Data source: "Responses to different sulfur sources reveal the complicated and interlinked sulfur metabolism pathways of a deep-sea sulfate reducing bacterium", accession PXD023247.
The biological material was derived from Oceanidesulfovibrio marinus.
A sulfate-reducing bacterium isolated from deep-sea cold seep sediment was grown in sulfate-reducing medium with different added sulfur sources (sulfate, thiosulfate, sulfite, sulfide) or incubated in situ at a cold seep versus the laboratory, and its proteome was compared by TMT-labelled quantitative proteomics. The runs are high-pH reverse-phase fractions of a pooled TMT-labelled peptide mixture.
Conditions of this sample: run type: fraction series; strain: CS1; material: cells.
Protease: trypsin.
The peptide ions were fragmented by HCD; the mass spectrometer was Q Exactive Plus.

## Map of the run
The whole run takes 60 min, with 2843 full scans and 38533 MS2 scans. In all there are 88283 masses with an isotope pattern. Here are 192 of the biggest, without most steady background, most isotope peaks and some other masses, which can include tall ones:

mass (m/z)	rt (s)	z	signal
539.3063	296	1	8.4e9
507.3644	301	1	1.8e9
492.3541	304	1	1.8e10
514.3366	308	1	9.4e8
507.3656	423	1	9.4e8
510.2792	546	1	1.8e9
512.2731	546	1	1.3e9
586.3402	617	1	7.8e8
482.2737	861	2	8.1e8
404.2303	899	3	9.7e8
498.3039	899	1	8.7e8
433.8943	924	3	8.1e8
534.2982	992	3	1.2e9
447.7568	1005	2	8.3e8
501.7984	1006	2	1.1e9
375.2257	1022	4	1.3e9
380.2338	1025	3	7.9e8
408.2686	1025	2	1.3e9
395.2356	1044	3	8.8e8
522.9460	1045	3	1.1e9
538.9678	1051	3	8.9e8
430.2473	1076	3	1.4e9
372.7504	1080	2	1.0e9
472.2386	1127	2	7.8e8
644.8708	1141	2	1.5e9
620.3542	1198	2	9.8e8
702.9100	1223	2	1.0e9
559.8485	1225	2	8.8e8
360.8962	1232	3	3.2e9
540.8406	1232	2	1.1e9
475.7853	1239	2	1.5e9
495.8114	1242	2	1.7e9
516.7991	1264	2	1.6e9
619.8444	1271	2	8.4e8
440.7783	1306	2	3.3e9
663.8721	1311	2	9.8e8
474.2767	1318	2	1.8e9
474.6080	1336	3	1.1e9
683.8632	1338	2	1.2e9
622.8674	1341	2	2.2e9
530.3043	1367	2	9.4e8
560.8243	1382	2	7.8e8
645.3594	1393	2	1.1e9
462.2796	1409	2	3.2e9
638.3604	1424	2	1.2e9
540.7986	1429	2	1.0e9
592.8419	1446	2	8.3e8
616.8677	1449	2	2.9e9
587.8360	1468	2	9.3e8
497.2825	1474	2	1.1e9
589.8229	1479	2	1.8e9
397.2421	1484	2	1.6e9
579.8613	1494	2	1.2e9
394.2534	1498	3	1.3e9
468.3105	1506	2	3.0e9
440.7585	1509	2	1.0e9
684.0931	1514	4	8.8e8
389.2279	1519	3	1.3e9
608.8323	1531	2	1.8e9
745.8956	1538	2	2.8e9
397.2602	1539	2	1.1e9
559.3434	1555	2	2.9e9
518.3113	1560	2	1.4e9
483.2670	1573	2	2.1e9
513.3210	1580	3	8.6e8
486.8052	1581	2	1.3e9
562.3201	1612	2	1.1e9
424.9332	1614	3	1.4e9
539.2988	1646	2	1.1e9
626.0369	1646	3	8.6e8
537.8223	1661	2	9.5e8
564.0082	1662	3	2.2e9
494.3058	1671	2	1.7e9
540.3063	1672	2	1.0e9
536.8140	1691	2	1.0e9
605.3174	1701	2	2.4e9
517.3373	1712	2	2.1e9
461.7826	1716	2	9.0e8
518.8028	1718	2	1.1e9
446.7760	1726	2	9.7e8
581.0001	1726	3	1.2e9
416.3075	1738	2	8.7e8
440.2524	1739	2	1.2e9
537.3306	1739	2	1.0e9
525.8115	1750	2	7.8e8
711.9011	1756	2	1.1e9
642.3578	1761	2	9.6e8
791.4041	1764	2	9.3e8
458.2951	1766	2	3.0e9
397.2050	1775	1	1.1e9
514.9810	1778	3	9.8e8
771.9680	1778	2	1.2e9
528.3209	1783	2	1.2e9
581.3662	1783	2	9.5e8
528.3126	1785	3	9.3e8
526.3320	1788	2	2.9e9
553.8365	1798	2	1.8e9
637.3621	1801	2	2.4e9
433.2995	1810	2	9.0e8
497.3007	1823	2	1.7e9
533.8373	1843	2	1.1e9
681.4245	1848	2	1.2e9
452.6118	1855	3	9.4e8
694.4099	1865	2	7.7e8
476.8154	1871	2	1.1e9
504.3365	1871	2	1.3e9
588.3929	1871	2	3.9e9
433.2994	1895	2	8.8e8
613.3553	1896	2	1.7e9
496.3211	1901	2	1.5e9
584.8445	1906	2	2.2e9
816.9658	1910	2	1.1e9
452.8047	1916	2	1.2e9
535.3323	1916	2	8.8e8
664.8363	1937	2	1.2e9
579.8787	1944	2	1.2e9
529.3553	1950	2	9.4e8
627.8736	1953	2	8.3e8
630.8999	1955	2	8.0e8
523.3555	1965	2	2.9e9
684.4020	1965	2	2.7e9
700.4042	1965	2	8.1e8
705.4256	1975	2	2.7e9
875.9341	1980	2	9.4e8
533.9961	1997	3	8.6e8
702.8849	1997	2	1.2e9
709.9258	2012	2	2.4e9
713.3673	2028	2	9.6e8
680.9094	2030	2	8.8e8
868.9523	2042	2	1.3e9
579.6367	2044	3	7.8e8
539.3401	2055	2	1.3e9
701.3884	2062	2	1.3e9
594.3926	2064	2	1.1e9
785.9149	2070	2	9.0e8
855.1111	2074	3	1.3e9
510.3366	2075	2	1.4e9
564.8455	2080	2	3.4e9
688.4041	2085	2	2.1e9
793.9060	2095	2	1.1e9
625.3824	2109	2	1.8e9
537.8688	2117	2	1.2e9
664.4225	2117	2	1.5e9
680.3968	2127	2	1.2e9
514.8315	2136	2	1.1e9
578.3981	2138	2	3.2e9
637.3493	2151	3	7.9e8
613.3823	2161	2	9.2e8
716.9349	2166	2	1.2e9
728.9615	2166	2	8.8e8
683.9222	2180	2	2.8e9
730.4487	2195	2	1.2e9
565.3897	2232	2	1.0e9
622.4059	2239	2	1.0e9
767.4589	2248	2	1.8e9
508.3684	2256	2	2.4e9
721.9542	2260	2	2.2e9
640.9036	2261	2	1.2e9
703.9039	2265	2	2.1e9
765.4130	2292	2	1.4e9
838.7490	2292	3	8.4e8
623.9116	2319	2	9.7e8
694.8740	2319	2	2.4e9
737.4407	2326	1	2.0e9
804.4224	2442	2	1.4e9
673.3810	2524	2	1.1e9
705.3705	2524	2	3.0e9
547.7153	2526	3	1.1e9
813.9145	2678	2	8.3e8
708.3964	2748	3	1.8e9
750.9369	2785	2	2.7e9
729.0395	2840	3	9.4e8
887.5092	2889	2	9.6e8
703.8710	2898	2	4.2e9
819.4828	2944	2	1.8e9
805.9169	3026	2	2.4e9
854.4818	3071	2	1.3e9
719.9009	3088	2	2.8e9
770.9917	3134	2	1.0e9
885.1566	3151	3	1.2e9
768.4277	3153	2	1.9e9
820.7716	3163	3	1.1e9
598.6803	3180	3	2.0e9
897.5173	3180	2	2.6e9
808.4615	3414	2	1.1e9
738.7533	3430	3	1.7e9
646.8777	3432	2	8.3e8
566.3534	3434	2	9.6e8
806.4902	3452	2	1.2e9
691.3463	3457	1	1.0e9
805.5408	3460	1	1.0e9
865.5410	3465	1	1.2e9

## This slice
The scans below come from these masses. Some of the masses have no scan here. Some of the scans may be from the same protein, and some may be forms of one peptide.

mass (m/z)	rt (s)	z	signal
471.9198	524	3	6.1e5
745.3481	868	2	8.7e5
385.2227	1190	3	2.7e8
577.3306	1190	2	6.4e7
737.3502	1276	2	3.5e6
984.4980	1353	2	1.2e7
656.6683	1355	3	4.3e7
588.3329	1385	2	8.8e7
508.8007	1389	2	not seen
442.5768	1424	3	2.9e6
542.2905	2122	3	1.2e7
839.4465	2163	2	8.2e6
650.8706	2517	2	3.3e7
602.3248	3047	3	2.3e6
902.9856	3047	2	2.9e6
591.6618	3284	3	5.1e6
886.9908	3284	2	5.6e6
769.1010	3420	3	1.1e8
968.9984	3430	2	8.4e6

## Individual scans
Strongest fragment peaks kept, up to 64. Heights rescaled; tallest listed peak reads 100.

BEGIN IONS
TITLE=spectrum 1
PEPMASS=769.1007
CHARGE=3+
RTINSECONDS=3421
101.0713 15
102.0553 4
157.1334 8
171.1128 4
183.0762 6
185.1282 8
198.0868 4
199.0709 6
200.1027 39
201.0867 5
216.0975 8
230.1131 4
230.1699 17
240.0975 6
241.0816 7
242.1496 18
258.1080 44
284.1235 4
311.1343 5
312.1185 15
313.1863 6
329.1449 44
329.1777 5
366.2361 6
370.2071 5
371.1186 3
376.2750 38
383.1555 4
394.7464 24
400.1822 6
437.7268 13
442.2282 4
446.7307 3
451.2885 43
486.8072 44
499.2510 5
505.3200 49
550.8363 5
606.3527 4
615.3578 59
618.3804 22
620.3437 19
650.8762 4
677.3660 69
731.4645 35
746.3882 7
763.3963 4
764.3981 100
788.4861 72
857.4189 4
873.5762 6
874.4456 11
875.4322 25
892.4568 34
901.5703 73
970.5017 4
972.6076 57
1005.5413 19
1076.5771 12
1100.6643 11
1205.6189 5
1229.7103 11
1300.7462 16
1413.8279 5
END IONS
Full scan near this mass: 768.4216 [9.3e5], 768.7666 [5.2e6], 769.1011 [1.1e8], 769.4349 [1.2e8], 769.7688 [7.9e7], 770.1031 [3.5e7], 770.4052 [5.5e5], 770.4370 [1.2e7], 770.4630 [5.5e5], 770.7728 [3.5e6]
Rank 1: [+229.1629]-FQLLGLAQEALQSGDEK[+229.1629]
Posterior probability: 99%
Matched peaks:
ion	m/z
Imm-Q	101.07
Imm-E	102.06
internal LA-CO	157.13
internal LG	171.11
internal EA-H2O	183.08
internal LA	185.13
internal QS-H2O	198.09
internal AQ	200.10
internal EA	201.09
internal QS	216.10
internal QE-CO	230.11
intact tag	230.17
internal QE-H2O	240.10
internal QL	242.15
internal QE	258.11
internal AQE-H2O	311.13
internal LAQ	313.19
internal AQE	329.14
internal GLAQ	370.21
y1	376.28
internal AQEA	400.18
y6-H2O++	437.73
internal LAQE	442.23
y6++	446.73
y2	505.32
b3	618.38
y3	620.34
y4	677.37
b4	731.46
y5-H2O	746.39
y5	764.40
b5	788.49
a6	873.58
y6-H2O	874.45
y6-NH3	875.43
y6	892.46
b6	901.57
b7	972.61
y7	1005.54
y8	1076.58
b8	1100.66
y9	1205.62
b9	1229.71
b10	1300.75
b11	1413.83

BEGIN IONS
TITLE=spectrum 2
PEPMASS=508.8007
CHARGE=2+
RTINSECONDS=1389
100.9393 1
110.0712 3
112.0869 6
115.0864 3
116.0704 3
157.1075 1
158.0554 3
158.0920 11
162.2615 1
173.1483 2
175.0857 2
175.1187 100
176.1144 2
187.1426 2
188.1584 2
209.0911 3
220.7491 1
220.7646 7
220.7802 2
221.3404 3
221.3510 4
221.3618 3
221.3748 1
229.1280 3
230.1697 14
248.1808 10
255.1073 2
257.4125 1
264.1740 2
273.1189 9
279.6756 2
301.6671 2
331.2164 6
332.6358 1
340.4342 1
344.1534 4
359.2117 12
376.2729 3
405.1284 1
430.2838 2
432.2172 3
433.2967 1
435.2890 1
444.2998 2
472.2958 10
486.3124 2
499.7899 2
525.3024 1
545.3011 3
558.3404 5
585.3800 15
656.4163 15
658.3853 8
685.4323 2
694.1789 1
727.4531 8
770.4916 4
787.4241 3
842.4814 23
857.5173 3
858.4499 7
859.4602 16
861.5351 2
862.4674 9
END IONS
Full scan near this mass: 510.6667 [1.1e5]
Rank 1: [+229.1629]-ELLAADR
Posterior probability: 90%
Matched peaks:
ion	m/z
Imm-R-NH3	112.09
y1-H2O	157.11
y1-NH3	158.09
y1	175.12
intact tag	230.17
y2-NH3	273.12
a1	331.22
y3-NH3	344.15
b1	359.21
y4	432.22
a2	444.30
b2	472.30
precursor-H2O++	499.79
y5	545.30
b3	585.38
b4	656.42
y6	658.39
b5	727.45
b6	842.48

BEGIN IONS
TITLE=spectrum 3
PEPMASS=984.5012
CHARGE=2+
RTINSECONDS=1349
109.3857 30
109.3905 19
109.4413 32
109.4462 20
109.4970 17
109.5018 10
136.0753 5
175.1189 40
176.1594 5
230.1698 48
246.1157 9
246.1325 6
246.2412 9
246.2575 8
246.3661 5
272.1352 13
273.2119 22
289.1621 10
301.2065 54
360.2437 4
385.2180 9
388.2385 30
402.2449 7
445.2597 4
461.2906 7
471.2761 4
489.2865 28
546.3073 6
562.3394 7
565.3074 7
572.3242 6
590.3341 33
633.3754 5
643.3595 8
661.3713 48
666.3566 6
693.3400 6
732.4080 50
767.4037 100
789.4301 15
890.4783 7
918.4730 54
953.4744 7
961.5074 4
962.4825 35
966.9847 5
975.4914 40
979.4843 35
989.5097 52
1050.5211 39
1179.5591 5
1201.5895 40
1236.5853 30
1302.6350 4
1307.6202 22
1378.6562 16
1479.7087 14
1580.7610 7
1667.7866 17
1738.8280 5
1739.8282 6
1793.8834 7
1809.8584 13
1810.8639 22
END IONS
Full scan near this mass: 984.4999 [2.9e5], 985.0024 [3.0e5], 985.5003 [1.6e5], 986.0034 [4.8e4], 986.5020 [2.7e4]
Rank 1: [+229.1629]-ASTTAAGEAPDTTYLNR
Posterior probability: 99%
Matched peaks:
ion	m/z
Imm-Y	136.08
y1	175.12
intact tag	230.17
y2-NH3	272.14
a1	273.21
y2	289.16
b1	301.21
a2	360.24
y3-NH3	385.22
b2	388.24
y3	402.24
a3	461.29
b3-H2O	471.28
b3	489.29
a4	562.34
y4	565.31
b4-H2O	572.32
b4	590.33
a5	633.38
b5-H2O	643.36
b5	661.37
y5	666.36
b6	732.41
y6	767.40
b7	789.43
a8	890.48
b8	918.47
precursor-H2O++	975.49
y8	979.48
b9	989.51
y9	1050.52
y10	1179.56
b11	1201.59
y11	1236.59
b12	1302.64
y12	1307.62
y13	1378.66
y14	1479.71
y15	1580.76
y16	1667.79
b16	1793.88

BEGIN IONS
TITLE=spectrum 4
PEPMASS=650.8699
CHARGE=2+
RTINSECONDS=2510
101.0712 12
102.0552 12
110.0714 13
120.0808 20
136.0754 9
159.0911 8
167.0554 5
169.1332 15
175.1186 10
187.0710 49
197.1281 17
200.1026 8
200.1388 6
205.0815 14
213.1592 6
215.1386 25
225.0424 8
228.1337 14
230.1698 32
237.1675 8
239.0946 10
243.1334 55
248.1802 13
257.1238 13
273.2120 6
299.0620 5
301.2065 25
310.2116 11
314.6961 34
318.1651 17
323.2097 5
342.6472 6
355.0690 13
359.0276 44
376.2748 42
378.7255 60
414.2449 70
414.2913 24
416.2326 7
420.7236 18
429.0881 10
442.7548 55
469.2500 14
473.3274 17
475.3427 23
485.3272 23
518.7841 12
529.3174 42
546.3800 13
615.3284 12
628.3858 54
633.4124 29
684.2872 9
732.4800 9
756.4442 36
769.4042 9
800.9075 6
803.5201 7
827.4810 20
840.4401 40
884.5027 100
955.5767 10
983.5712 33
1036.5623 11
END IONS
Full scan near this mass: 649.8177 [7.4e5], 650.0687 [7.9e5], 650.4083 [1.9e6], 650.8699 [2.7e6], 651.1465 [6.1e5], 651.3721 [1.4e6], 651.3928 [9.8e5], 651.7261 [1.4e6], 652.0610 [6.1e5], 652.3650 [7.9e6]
Rank 1: [+229.1629]-DALVQAGVLEG
Posterior probability: 98%
Matched peaks:
ion	m/z
Imm-Q	101.07
Imm-E	102.06
y2-H2O	187.07
y2	205.08
internal AGV	228.13
intact tag	230.17
internal QAG	257.12
y3	318.17
b2	416.23
b3	529.32
b4	628.39
b5	756.44
b6	827.48
b7	884.50
a8	955.58
b8	983.57
Further peaks fit a co-eluting peptide: [+229.1629]-QADAPGAPVLAVSAVK[+229.1629] (3+, m/z 651.39): y1 376.27, y2 475.34, y3 546.38, b4 615.33, y4 633.41, y5 732.48, b6 769.40, y6 803.52, b7 840.44, b9 1036.56

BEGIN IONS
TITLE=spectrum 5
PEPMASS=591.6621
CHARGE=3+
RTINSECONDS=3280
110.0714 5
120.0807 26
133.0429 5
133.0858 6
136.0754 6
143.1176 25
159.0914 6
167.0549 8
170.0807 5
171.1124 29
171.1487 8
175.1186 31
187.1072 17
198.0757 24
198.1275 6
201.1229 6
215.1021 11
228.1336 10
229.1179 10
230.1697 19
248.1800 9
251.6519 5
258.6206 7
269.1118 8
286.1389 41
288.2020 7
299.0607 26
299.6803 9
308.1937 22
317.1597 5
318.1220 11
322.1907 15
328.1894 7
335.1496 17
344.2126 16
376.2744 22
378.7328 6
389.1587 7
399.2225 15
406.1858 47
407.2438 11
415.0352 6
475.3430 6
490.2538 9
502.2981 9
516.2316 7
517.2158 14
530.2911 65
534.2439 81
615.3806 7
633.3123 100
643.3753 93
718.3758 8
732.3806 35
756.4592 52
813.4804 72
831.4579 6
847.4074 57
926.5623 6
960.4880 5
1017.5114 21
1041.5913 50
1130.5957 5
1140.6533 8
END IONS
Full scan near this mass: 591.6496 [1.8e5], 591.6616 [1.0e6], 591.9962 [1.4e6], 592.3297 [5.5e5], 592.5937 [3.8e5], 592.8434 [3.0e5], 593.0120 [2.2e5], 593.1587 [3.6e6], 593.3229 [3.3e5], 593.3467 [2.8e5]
Rank 1: [+229.1629]-NWLLGLDVVQAC[+57.0215]R
Posterior probability: 99%
Matched peaks:
ion	m/z
Imm-C(cam)	133.04
internal LG-CO	143.12
Imm-W	159.09
internal LG	171.11
y1	175.12
internal DV-CO	187.11
internal LD-CO	201.12
internal DV	215.10
internal VQ	228.13
internal LD	229.12
intact tag	230.17
internal GLD	286.14
y5++	317.16
y2-NH3	318.12
y2	335.15
b1	344.21
y3-NH3	389.16
internal LGLD	399.22
y3	406.19
a2	502.30
y4-H2O	516.23
y4-NH3	517.22
b2	530.29
y4	534.24
a3	615.38
y5	633.31
b3	643.38
y6	732.38
b4	756.46
b5	813.48
y7	847.41
b6	926.56
y8	960.49
y9	1017.51
b7	1041.59
y10	1130.60
b8	1140.65

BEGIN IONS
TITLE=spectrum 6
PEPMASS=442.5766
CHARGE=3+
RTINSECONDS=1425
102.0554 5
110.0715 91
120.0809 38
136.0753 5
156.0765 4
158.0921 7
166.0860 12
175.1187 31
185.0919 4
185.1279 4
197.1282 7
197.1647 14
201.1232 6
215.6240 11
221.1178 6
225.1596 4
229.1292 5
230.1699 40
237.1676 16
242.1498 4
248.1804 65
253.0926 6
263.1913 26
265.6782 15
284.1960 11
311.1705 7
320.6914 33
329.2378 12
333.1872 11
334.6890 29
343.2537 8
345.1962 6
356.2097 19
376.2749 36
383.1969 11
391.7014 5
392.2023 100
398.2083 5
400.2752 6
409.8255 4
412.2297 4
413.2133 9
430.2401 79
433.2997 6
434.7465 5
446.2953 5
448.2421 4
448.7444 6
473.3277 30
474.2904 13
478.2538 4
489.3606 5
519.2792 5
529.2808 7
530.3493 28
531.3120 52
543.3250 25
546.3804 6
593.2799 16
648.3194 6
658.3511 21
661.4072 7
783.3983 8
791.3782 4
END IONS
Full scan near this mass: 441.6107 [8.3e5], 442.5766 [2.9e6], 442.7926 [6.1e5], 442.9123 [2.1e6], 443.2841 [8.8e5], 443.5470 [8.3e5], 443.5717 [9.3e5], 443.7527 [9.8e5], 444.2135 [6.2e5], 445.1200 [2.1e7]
Rank 1: [+229.1629]-PFGHDLPSAR
Posterior probability: 99%
Matched peaks:
ion	m/z
Imm-H	110.07
Imm-F	120.08
y1-NH3	158.09
y1	175.12
internal PS	185.09
y4++	215.62
y2-NH3	229.13
intact tag	230.17
internal HD	253.09
y3	333.19
b4++	334.69
b5-H2O++	383.20
b5++	392.20
y7++	398.21
y4-H2O	412.23
y4-NH3	413.21
y4	430.24
a2	446.30
b6++	448.74
b2	474.29
b3	531.31
y5	543.33
y6	658.35
b5	783.40

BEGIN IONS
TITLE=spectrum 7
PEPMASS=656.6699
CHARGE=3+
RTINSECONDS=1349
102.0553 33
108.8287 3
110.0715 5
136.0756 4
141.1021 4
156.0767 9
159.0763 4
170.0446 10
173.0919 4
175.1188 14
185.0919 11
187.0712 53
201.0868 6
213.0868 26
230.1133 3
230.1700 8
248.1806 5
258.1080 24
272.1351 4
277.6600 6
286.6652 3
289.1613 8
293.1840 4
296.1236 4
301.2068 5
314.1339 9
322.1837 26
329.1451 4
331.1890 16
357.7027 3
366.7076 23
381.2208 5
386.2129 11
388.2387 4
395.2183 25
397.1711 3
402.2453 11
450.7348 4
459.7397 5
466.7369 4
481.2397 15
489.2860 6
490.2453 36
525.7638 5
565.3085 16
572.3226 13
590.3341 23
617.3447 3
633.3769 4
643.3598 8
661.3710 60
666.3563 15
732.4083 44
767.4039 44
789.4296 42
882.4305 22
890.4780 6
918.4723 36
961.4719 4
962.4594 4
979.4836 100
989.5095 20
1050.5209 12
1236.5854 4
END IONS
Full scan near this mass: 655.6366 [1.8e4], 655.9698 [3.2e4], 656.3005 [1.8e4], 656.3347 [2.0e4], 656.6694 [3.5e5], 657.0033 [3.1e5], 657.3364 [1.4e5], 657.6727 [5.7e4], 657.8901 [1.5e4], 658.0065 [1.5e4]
The same neutral mass as scan 3, in a different charge state and at about the same time. The peaks in common include that scan's y2, y3, y4, y5, y6, y8, y9 and y11.
Rank 1: [+229.1629]-ASTTAAGEAPDTTYLNR
Posterior probability: 99%
Matched peaks:
ion	m/z
Imm-E	102.06
Imm-Y	136.08
internal GE-CO	159.08
internal TA	173.09
y1	175.12
internal PD-CO	185.09
internal GE	187.07
internal EA	201.09
internal PD	213.09
intact tag	230.17
internal AGE	258.11
y2-NH3	272.14
y2	289.16
internal PDT-H2O	296.12
b1	301.21
internal PDT	314.13
internal AAGE	329.15
b2	388.24
y3	402.25
y8-H2O++	481.24
b3	489.29
y8++	490.25
y9++	525.76
y4	565.31
b4-H2O	572.32
b4	590.33
a5	633.38
b5-H2O	643.36
b5	661.37
y5	666.36
b6	732.41
y6	767.40
b7	789.43
y7	882.43
a8	890.48
b8	918.47
y8-H2O	961.47
y8-NH3	962.46
y8	979.48
b9	989.51
y9	1050.52
y11	1236.59

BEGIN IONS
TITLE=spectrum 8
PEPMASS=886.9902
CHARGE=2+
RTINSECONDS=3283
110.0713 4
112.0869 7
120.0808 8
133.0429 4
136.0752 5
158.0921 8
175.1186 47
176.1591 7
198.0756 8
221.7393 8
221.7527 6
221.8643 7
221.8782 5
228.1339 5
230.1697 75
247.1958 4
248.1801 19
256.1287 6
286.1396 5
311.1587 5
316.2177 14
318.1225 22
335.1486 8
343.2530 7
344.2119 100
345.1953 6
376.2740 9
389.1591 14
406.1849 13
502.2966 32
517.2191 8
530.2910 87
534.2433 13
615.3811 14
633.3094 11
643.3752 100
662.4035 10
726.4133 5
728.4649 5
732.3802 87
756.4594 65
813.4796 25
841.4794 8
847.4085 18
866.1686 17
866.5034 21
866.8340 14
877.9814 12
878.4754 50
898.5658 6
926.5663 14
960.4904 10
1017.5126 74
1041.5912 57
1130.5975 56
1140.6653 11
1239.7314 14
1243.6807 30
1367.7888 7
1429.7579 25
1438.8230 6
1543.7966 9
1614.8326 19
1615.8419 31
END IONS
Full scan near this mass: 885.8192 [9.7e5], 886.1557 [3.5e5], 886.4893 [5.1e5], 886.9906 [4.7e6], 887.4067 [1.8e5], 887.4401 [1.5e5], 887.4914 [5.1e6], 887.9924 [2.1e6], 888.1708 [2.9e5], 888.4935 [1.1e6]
The same neutral mass as scan 5, at another charge and at about the same time. Recurring here: that scan's y3, y4, y5, y6, y7, y8, y9 and y10.
Rank 1: [+229.1629]-NWLLGLDVVQAC[+57.0215]R
Posterior probability: 99%
Matched peaks:
ion	m/z
Imm-R-NH3	112.09
Imm-C(cam)	133.04
y1-NH3	158.09
y1	175.12
internal VQ	228.13
intact tag	230.17
internal GLD	286.14
a1	316.22
y2-NH3	318.12
y2	335.15
b1	344.21
y3-NH3	389.16
y3	406.18
a2	502.30
y4-NH3	517.22
b2	530.29
y4	534.24
a3	615.38
y5	633.31
b3	643.38
a4	728.46
y6	732.38
b4	756.46
b5	813.48
y7	847.41
precursor-H2O++	877.98
precursor-NH3++	878.48
a6	898.57
b6	926.57
y8	960.49
y9	1017.51
b7	1041.59
y10	1130.60
b8	1140.67
b9	1239.73
y11	1243.68
b10	1367.79
y12	1429.76
b11	1438.82

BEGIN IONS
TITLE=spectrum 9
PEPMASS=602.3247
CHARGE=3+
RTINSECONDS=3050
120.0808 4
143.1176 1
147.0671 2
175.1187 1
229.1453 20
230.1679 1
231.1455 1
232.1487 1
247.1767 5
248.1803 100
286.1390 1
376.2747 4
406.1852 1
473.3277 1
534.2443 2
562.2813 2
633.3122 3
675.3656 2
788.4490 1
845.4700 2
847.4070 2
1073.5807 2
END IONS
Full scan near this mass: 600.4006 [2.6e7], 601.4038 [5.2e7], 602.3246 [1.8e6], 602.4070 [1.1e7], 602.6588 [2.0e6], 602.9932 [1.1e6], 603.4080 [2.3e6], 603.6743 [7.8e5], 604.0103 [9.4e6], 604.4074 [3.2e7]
Rank 1: [+229.1629]-NW[+31.9898]LLGLDVVQAC[+57.0215]R
Posterior probability: 40%
Competing matches: other - 60%
Matched peaks:
ion	m/z
y1	175.12
intact tag	230.17
y3	406.19
y4	534.24
b2	562.28
y5	633.31
b3	675.37
b4	788.45
b5	845.47
y7	847.41
b7	1073.58

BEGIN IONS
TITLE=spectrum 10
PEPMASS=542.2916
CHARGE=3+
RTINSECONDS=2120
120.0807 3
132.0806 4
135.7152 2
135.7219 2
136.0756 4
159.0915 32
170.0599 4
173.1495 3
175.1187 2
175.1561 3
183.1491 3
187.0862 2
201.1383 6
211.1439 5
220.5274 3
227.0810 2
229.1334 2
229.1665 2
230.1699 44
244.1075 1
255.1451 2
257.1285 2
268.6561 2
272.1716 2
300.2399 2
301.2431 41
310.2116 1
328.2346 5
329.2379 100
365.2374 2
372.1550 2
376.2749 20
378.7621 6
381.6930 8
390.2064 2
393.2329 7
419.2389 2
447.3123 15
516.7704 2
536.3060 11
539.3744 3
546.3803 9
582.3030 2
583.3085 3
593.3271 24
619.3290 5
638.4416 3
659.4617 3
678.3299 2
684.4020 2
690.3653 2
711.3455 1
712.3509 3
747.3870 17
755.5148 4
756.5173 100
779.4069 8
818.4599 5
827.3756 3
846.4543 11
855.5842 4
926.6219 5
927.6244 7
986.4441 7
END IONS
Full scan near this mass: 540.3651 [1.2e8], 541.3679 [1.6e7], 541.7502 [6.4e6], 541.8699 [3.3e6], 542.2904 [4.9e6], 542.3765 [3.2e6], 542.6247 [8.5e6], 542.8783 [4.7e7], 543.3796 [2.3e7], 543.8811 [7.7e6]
Rank 1: [+229.1629]-YPEAGVWGC[+57.0215]K[+229.1629]
Posterior probability: 99%
Matched peaks:
ion	m/z
Imm-Y	136.08
Imm-W	159.09
intact tag	230.17
y2++	268.66
a1	365.24
y1	376.27
y4-NH3++	381.69
y4++	390.21
b1	393.23
y2	536.31
y3	593.33
b3	619.33
b4	690.37
b5	747.39
y4	779.41
a6	818.46
b6	846.45

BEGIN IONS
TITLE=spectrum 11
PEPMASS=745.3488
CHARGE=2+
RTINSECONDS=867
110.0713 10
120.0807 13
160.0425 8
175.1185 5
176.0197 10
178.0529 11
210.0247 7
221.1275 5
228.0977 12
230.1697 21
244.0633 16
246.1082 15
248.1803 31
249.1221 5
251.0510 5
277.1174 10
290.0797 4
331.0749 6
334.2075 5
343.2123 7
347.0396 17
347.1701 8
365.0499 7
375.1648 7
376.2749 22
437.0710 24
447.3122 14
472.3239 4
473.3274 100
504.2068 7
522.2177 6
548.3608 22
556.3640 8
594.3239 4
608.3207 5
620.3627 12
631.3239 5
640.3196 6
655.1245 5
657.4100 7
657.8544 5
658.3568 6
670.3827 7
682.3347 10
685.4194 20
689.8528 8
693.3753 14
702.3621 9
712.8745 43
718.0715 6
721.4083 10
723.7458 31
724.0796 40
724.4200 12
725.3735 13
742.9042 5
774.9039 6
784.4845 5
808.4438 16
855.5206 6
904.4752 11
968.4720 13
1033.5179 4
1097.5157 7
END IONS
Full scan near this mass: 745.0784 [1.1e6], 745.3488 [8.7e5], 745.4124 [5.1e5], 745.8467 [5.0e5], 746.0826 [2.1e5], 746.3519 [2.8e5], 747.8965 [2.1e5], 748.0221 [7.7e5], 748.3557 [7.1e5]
Rank 1: SGTFEC[+57.0215]STM[+15.9949]PK[+229.1629]
Posterior probability: 99%
Matched peaks:
ion	m/z
Imm-F	120.08
b3-H2O	228.10
intact tag	230.17
b3	246.11
b4-H2O	375.16
y1	376.27
y2	473.33
b5-H2O	504.21
b5	522.22
y3-CH4SO	556.36
y3	620.36
y4-CH4SO	657.41
y4	721.41
y5	808.44
y6-CH4SO	904.48
y6	968.47
y7-CH4SO	1033.52
y7	1097.52

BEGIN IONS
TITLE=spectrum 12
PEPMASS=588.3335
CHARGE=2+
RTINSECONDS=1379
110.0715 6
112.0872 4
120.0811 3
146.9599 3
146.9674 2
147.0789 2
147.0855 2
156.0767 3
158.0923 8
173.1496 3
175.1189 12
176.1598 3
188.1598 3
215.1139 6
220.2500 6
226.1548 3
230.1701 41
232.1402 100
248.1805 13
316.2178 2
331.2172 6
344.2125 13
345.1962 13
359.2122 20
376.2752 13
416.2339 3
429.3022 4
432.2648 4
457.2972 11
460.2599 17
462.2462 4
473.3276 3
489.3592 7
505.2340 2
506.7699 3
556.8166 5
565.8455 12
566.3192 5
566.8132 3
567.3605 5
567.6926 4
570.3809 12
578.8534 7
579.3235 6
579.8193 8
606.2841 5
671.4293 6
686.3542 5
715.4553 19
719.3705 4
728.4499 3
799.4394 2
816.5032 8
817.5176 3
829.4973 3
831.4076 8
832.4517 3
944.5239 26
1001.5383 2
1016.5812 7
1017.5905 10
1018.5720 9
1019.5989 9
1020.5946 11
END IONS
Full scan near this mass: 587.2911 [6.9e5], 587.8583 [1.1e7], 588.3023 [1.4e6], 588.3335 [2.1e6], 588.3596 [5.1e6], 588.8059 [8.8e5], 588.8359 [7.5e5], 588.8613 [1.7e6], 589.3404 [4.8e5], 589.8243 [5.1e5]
Rank 1: [+229.1629]-NLLTGTDGR
Posterior probability: 99%
Matched peaks:
ion	m/z
Imm-R-NH3	112.09
y1-NH3	158.09
y1	175.12
y2-NH3	215.11
intact tag	230.17
y2	232.14
a1	316.22
b1	344.21
a2	429.30
b2	457.30
y5	505.23
b3	570.38
precursor-H2O++	579.32
precursor-NH3++	579.82
y6	606.28
b4	671.43
y7	719.37
b5	728.45
b6	829.50
y8	832.45
b7	944.52
b8	1001.54

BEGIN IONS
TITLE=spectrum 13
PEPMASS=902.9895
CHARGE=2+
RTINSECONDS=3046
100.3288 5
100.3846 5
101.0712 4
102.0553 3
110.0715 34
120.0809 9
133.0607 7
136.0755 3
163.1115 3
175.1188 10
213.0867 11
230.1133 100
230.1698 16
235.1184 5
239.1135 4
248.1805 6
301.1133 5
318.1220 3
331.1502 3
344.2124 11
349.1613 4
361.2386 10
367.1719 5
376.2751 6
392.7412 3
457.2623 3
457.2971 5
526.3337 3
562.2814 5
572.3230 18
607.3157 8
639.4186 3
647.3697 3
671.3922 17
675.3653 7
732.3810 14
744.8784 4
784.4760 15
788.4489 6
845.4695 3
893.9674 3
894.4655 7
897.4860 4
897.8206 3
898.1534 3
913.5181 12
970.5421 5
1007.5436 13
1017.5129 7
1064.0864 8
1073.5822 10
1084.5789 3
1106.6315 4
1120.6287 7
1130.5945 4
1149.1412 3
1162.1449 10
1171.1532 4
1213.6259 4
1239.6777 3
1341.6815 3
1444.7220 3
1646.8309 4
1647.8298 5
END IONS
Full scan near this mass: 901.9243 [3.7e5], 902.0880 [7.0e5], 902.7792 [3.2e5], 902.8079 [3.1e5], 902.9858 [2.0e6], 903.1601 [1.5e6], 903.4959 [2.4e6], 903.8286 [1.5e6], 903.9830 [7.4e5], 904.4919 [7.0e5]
Compared with scan 8, this peptide measures about 32.00 Da heavier. Shared peaks include that scan's b1, y1, y6, y9 and y10. Shifted by that mass: that scan's b2 to 562.28, b3 to 675.37, b4 to 788.45, b5 to 845.47, b7 to 1073.58.
Rank 1: [+229.1629]-NW[+31.9898]LLGLDVVQAC[+57.0215]R
Posterior probability: 90%
Matched peaks:
ion	m/z
Imm-Q	101.07
y1	175.12
intact tag	230.17
y2-NH3	318.12
b1	344.21
b2	562.28
a3	647.37
b3	675.37
y6	732.38
b4	788.45
b5	845.47
precursor-H2O++	893.97
precursor-NH3++	894.47
y9	1017.51
b7	1073.58
y10	1130.59
y12-NH3	1444.72

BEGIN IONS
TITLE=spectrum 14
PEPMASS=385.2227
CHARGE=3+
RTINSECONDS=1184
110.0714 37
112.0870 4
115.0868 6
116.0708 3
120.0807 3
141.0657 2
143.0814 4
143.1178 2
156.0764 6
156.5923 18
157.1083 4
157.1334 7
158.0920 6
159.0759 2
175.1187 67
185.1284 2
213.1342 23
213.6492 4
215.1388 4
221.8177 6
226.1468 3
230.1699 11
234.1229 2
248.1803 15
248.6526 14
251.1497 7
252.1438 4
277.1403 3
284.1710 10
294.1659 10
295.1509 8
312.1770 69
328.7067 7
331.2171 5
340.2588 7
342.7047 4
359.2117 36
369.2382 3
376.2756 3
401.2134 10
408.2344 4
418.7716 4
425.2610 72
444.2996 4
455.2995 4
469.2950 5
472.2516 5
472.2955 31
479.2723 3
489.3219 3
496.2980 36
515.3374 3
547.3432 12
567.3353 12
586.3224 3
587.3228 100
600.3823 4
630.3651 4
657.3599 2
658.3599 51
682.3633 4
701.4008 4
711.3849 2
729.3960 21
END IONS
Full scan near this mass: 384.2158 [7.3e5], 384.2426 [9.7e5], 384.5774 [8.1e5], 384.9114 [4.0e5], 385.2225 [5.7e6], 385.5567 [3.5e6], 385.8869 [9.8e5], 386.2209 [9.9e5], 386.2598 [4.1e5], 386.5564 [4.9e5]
Rank 1: [+229.1629]-ELDAALHR
Posterior probability: 99%
Matched peaks:
ion	m/z
Imm-H	110.07
Imm-R-NH3	112.09
internal AA-CO	115.09
internal AA	143.08
y2++	156.59
y1-H2O	157.11
internal AL-CO	157.13
y1-NH3	158.09
y1	175.12
internal AL	185.13
y3++	213.13
intact tag	230.17
y4++	248.65
internal LH	251.15
y5++	284.17
y2-H2O	294.17
y2-NH3	295.15
y2	312.18
a1	331.22
b1	359.21
y3-NH3	408.23
y3	425.26
a2	444.30
b2	472.30
y4-NH3	479.27
y4	496.30
y5	567.34
b3	587.32
a4	630.37
b4	658.36
y6	682.36
a5	701.40
b5-H2O	711.38
b5	729.40

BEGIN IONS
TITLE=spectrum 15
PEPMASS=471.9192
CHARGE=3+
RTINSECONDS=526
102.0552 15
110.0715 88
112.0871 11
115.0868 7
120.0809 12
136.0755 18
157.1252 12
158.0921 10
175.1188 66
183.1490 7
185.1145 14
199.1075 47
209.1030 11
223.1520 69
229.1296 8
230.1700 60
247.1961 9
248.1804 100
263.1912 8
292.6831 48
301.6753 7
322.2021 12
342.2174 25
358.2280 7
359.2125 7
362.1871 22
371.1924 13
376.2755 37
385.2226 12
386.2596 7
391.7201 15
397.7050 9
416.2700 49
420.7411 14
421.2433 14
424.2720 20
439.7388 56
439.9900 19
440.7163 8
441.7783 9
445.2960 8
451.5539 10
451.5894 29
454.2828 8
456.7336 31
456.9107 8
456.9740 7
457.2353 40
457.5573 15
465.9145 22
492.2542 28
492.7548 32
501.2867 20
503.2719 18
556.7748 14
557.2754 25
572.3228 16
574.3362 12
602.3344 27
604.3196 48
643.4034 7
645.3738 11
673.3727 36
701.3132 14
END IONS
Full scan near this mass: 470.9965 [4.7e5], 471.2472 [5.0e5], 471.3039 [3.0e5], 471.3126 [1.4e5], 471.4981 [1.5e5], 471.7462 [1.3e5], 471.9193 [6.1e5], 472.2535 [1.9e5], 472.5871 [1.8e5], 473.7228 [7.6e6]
Rank 1: K[+229.1629]DEAHTAWAR
Posterior probability: 70%
Competing matches: other - 30%
Matched peaks:
ion	m/z
Imm-E	102.06
Imm-H	110.07
Imm-R-NH3	112.09
y1-NH3	158.09
y1	175.12
y2-NH3	229.13
intact tag	230.17
y6-H2O++	362.19
y6++	371.19
y7-H2O++	397.71
a2	445.30
precursor-H2O+++	465.91
y4	503.27
a3	574.34
b3	602.33
y5	604.32
a4	645.37
b4	673.37

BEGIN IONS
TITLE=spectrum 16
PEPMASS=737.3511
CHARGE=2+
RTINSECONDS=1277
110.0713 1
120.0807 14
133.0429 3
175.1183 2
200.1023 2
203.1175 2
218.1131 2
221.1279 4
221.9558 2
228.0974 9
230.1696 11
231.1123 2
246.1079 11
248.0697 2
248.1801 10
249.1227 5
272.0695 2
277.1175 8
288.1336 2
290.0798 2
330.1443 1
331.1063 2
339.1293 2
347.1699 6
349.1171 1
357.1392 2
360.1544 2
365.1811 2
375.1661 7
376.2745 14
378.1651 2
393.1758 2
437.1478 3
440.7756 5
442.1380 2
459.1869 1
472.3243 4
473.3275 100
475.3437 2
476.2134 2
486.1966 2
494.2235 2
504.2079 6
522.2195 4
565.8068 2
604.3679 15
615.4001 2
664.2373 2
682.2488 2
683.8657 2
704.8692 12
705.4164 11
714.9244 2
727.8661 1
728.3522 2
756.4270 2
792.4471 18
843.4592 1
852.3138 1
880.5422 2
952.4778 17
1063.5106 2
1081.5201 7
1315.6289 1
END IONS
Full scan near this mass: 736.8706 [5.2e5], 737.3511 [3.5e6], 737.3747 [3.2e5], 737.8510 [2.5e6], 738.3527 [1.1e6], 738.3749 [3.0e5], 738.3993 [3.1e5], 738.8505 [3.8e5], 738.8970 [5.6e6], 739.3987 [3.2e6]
Relative to scan 11, this peptide measures about 16.00 Da lighter. Shared peaks include that scan's b3, b5, y1 and y2. Shifted by that mass: that scan's y3 to 604.37, y4 to 705.42, y5 to 792.45, y6 to 952.48, y7 to 1081.52.
Rank 1: SGTFEC[+57.0215]STMPK[+229.1629]
Posterior probability: 99%
Matched peaks:
ion	m/z
Imm-F	120.08
Imm-C(cam)	133.04
a3	218.11
internal TF-CO	221.13
b3-H2O	228.10
intact tag	230.17
internal TF-H2O	231.11
b3	246.11
internal C[+57.0215]S	248.07
internal TF	249.12
internal EC[+57.0215]-H2O	272.07
internal FE	277.12
internal EC[+57.0215]	290.08
internal C[+57.0215]ST-H2O	331.11
internal C[+57.0215]ST	349.12
internal TFE-H2O	360.15
a4	365.18
b4-H2O	375.17
y1	376.27
internal TFE	378.17
b4	393.18
internal FEC[+57.0215]	437.15
y2	473.33
a5	494.22
b5-H2O	504.21
b5	522.22
y3	604.37
b6-H2O	664.24
b6	682.25
y4	705.42
y5	792.45
b8-H2O	852.31
y6	952.48
y7-H2O	1063.51
y7	1081.52

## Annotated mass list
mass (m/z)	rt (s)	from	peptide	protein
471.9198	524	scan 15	K[+229.1629]DEAHTAWAR (uncertain)	Glycosyltransferase family 2 protein (A0ABX6NDF1), if the peptide is right
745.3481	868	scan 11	SGTFEC[+57.0215]STM[+15.9949]PK[+229.1629]	zwf
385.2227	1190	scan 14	[+229.1629]-ELDAALHR	zwf
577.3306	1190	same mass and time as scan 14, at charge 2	[+229.1629]-ELDAALHR	zwf
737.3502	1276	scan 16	SGTFEC[+57.0215]STMPK[+229.1629]	zwf
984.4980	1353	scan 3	[+229.1629]-ASTTAAGEAPDTTYLNR	Glycosyltransferase family 2 protein (A0ABX6NDF1)
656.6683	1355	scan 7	[+229.1629]-ASTTAAGEAPDTTYLNR	Glycosyltransferase family 2 protein (A0ABX6NDF1)
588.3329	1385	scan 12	[+229.1629]-NLLTGTDGR	Glycosyltransferase family 2 protein (A0ABX6NDF1)
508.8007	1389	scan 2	[+229.1629]-ELLAADR	zwf
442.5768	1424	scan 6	[+229.1629]-PFGHDLPSAR	zwf
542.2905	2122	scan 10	[+229.1629]-YPEAGVWGC[+57.0215]K[+229.1629]	Glycosyltransferase family 2 protein (A0ABX6NDF1)
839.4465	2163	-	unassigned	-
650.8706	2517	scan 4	[+229.1629]-DALVQAGVLEG	Glycosyltransferase family 2 protein (A0ABX6NDF1)
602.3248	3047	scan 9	[+229.1629]-NW[+31.9898]LLGLDVVQAC[+57.0215]R (only a guess)	Glycosyltransferase family 2 protein (A0ABX6NDF1), if the peptide is right
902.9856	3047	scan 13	[+229.1629]-NW[+31.9898]LLGLDVVQAC[+57.0215]R	Glycosyltransferase family 2 protein (A0ABX6NDF1)
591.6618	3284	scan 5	[+229.1629]-NWLLGLDVVQAC[+57.0215]R	Glycosyltransferase family 2 protein (A0ABX6NDF1)
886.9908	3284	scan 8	[+229.1629]-NWLLGLDVVQAC[+57.0215]R	Glycosyltransferase family 2 protein (A0ABX6NDF1)
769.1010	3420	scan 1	[+229.1629]-FQLLGLAQEALQSGDEK[+229.1629]	Glycosyltransferase family 2 protein (A0ABX6NDF1)
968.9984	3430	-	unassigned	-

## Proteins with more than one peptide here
- Scans 1, 3, 4, 5, 7, 8, 10, 12 and 13: 6 peptides of Glycosyltransferase family 2 protein (E8L03_01170, A0ABX6NDF1). These scans cover residues 23-48, 94-110, 337-349, 375-384 and 553-563 of its 563 residues. Scans 9 and 15 may belong here too.
- Scans 2, 6, 11, 14 and 16: 4 peptides of Glucose-6-phosphate 1-dehydrogenase (zwf, A0A6P1ZBF2). These scans cover residues 9-26 and 182-199 of its 527 residues.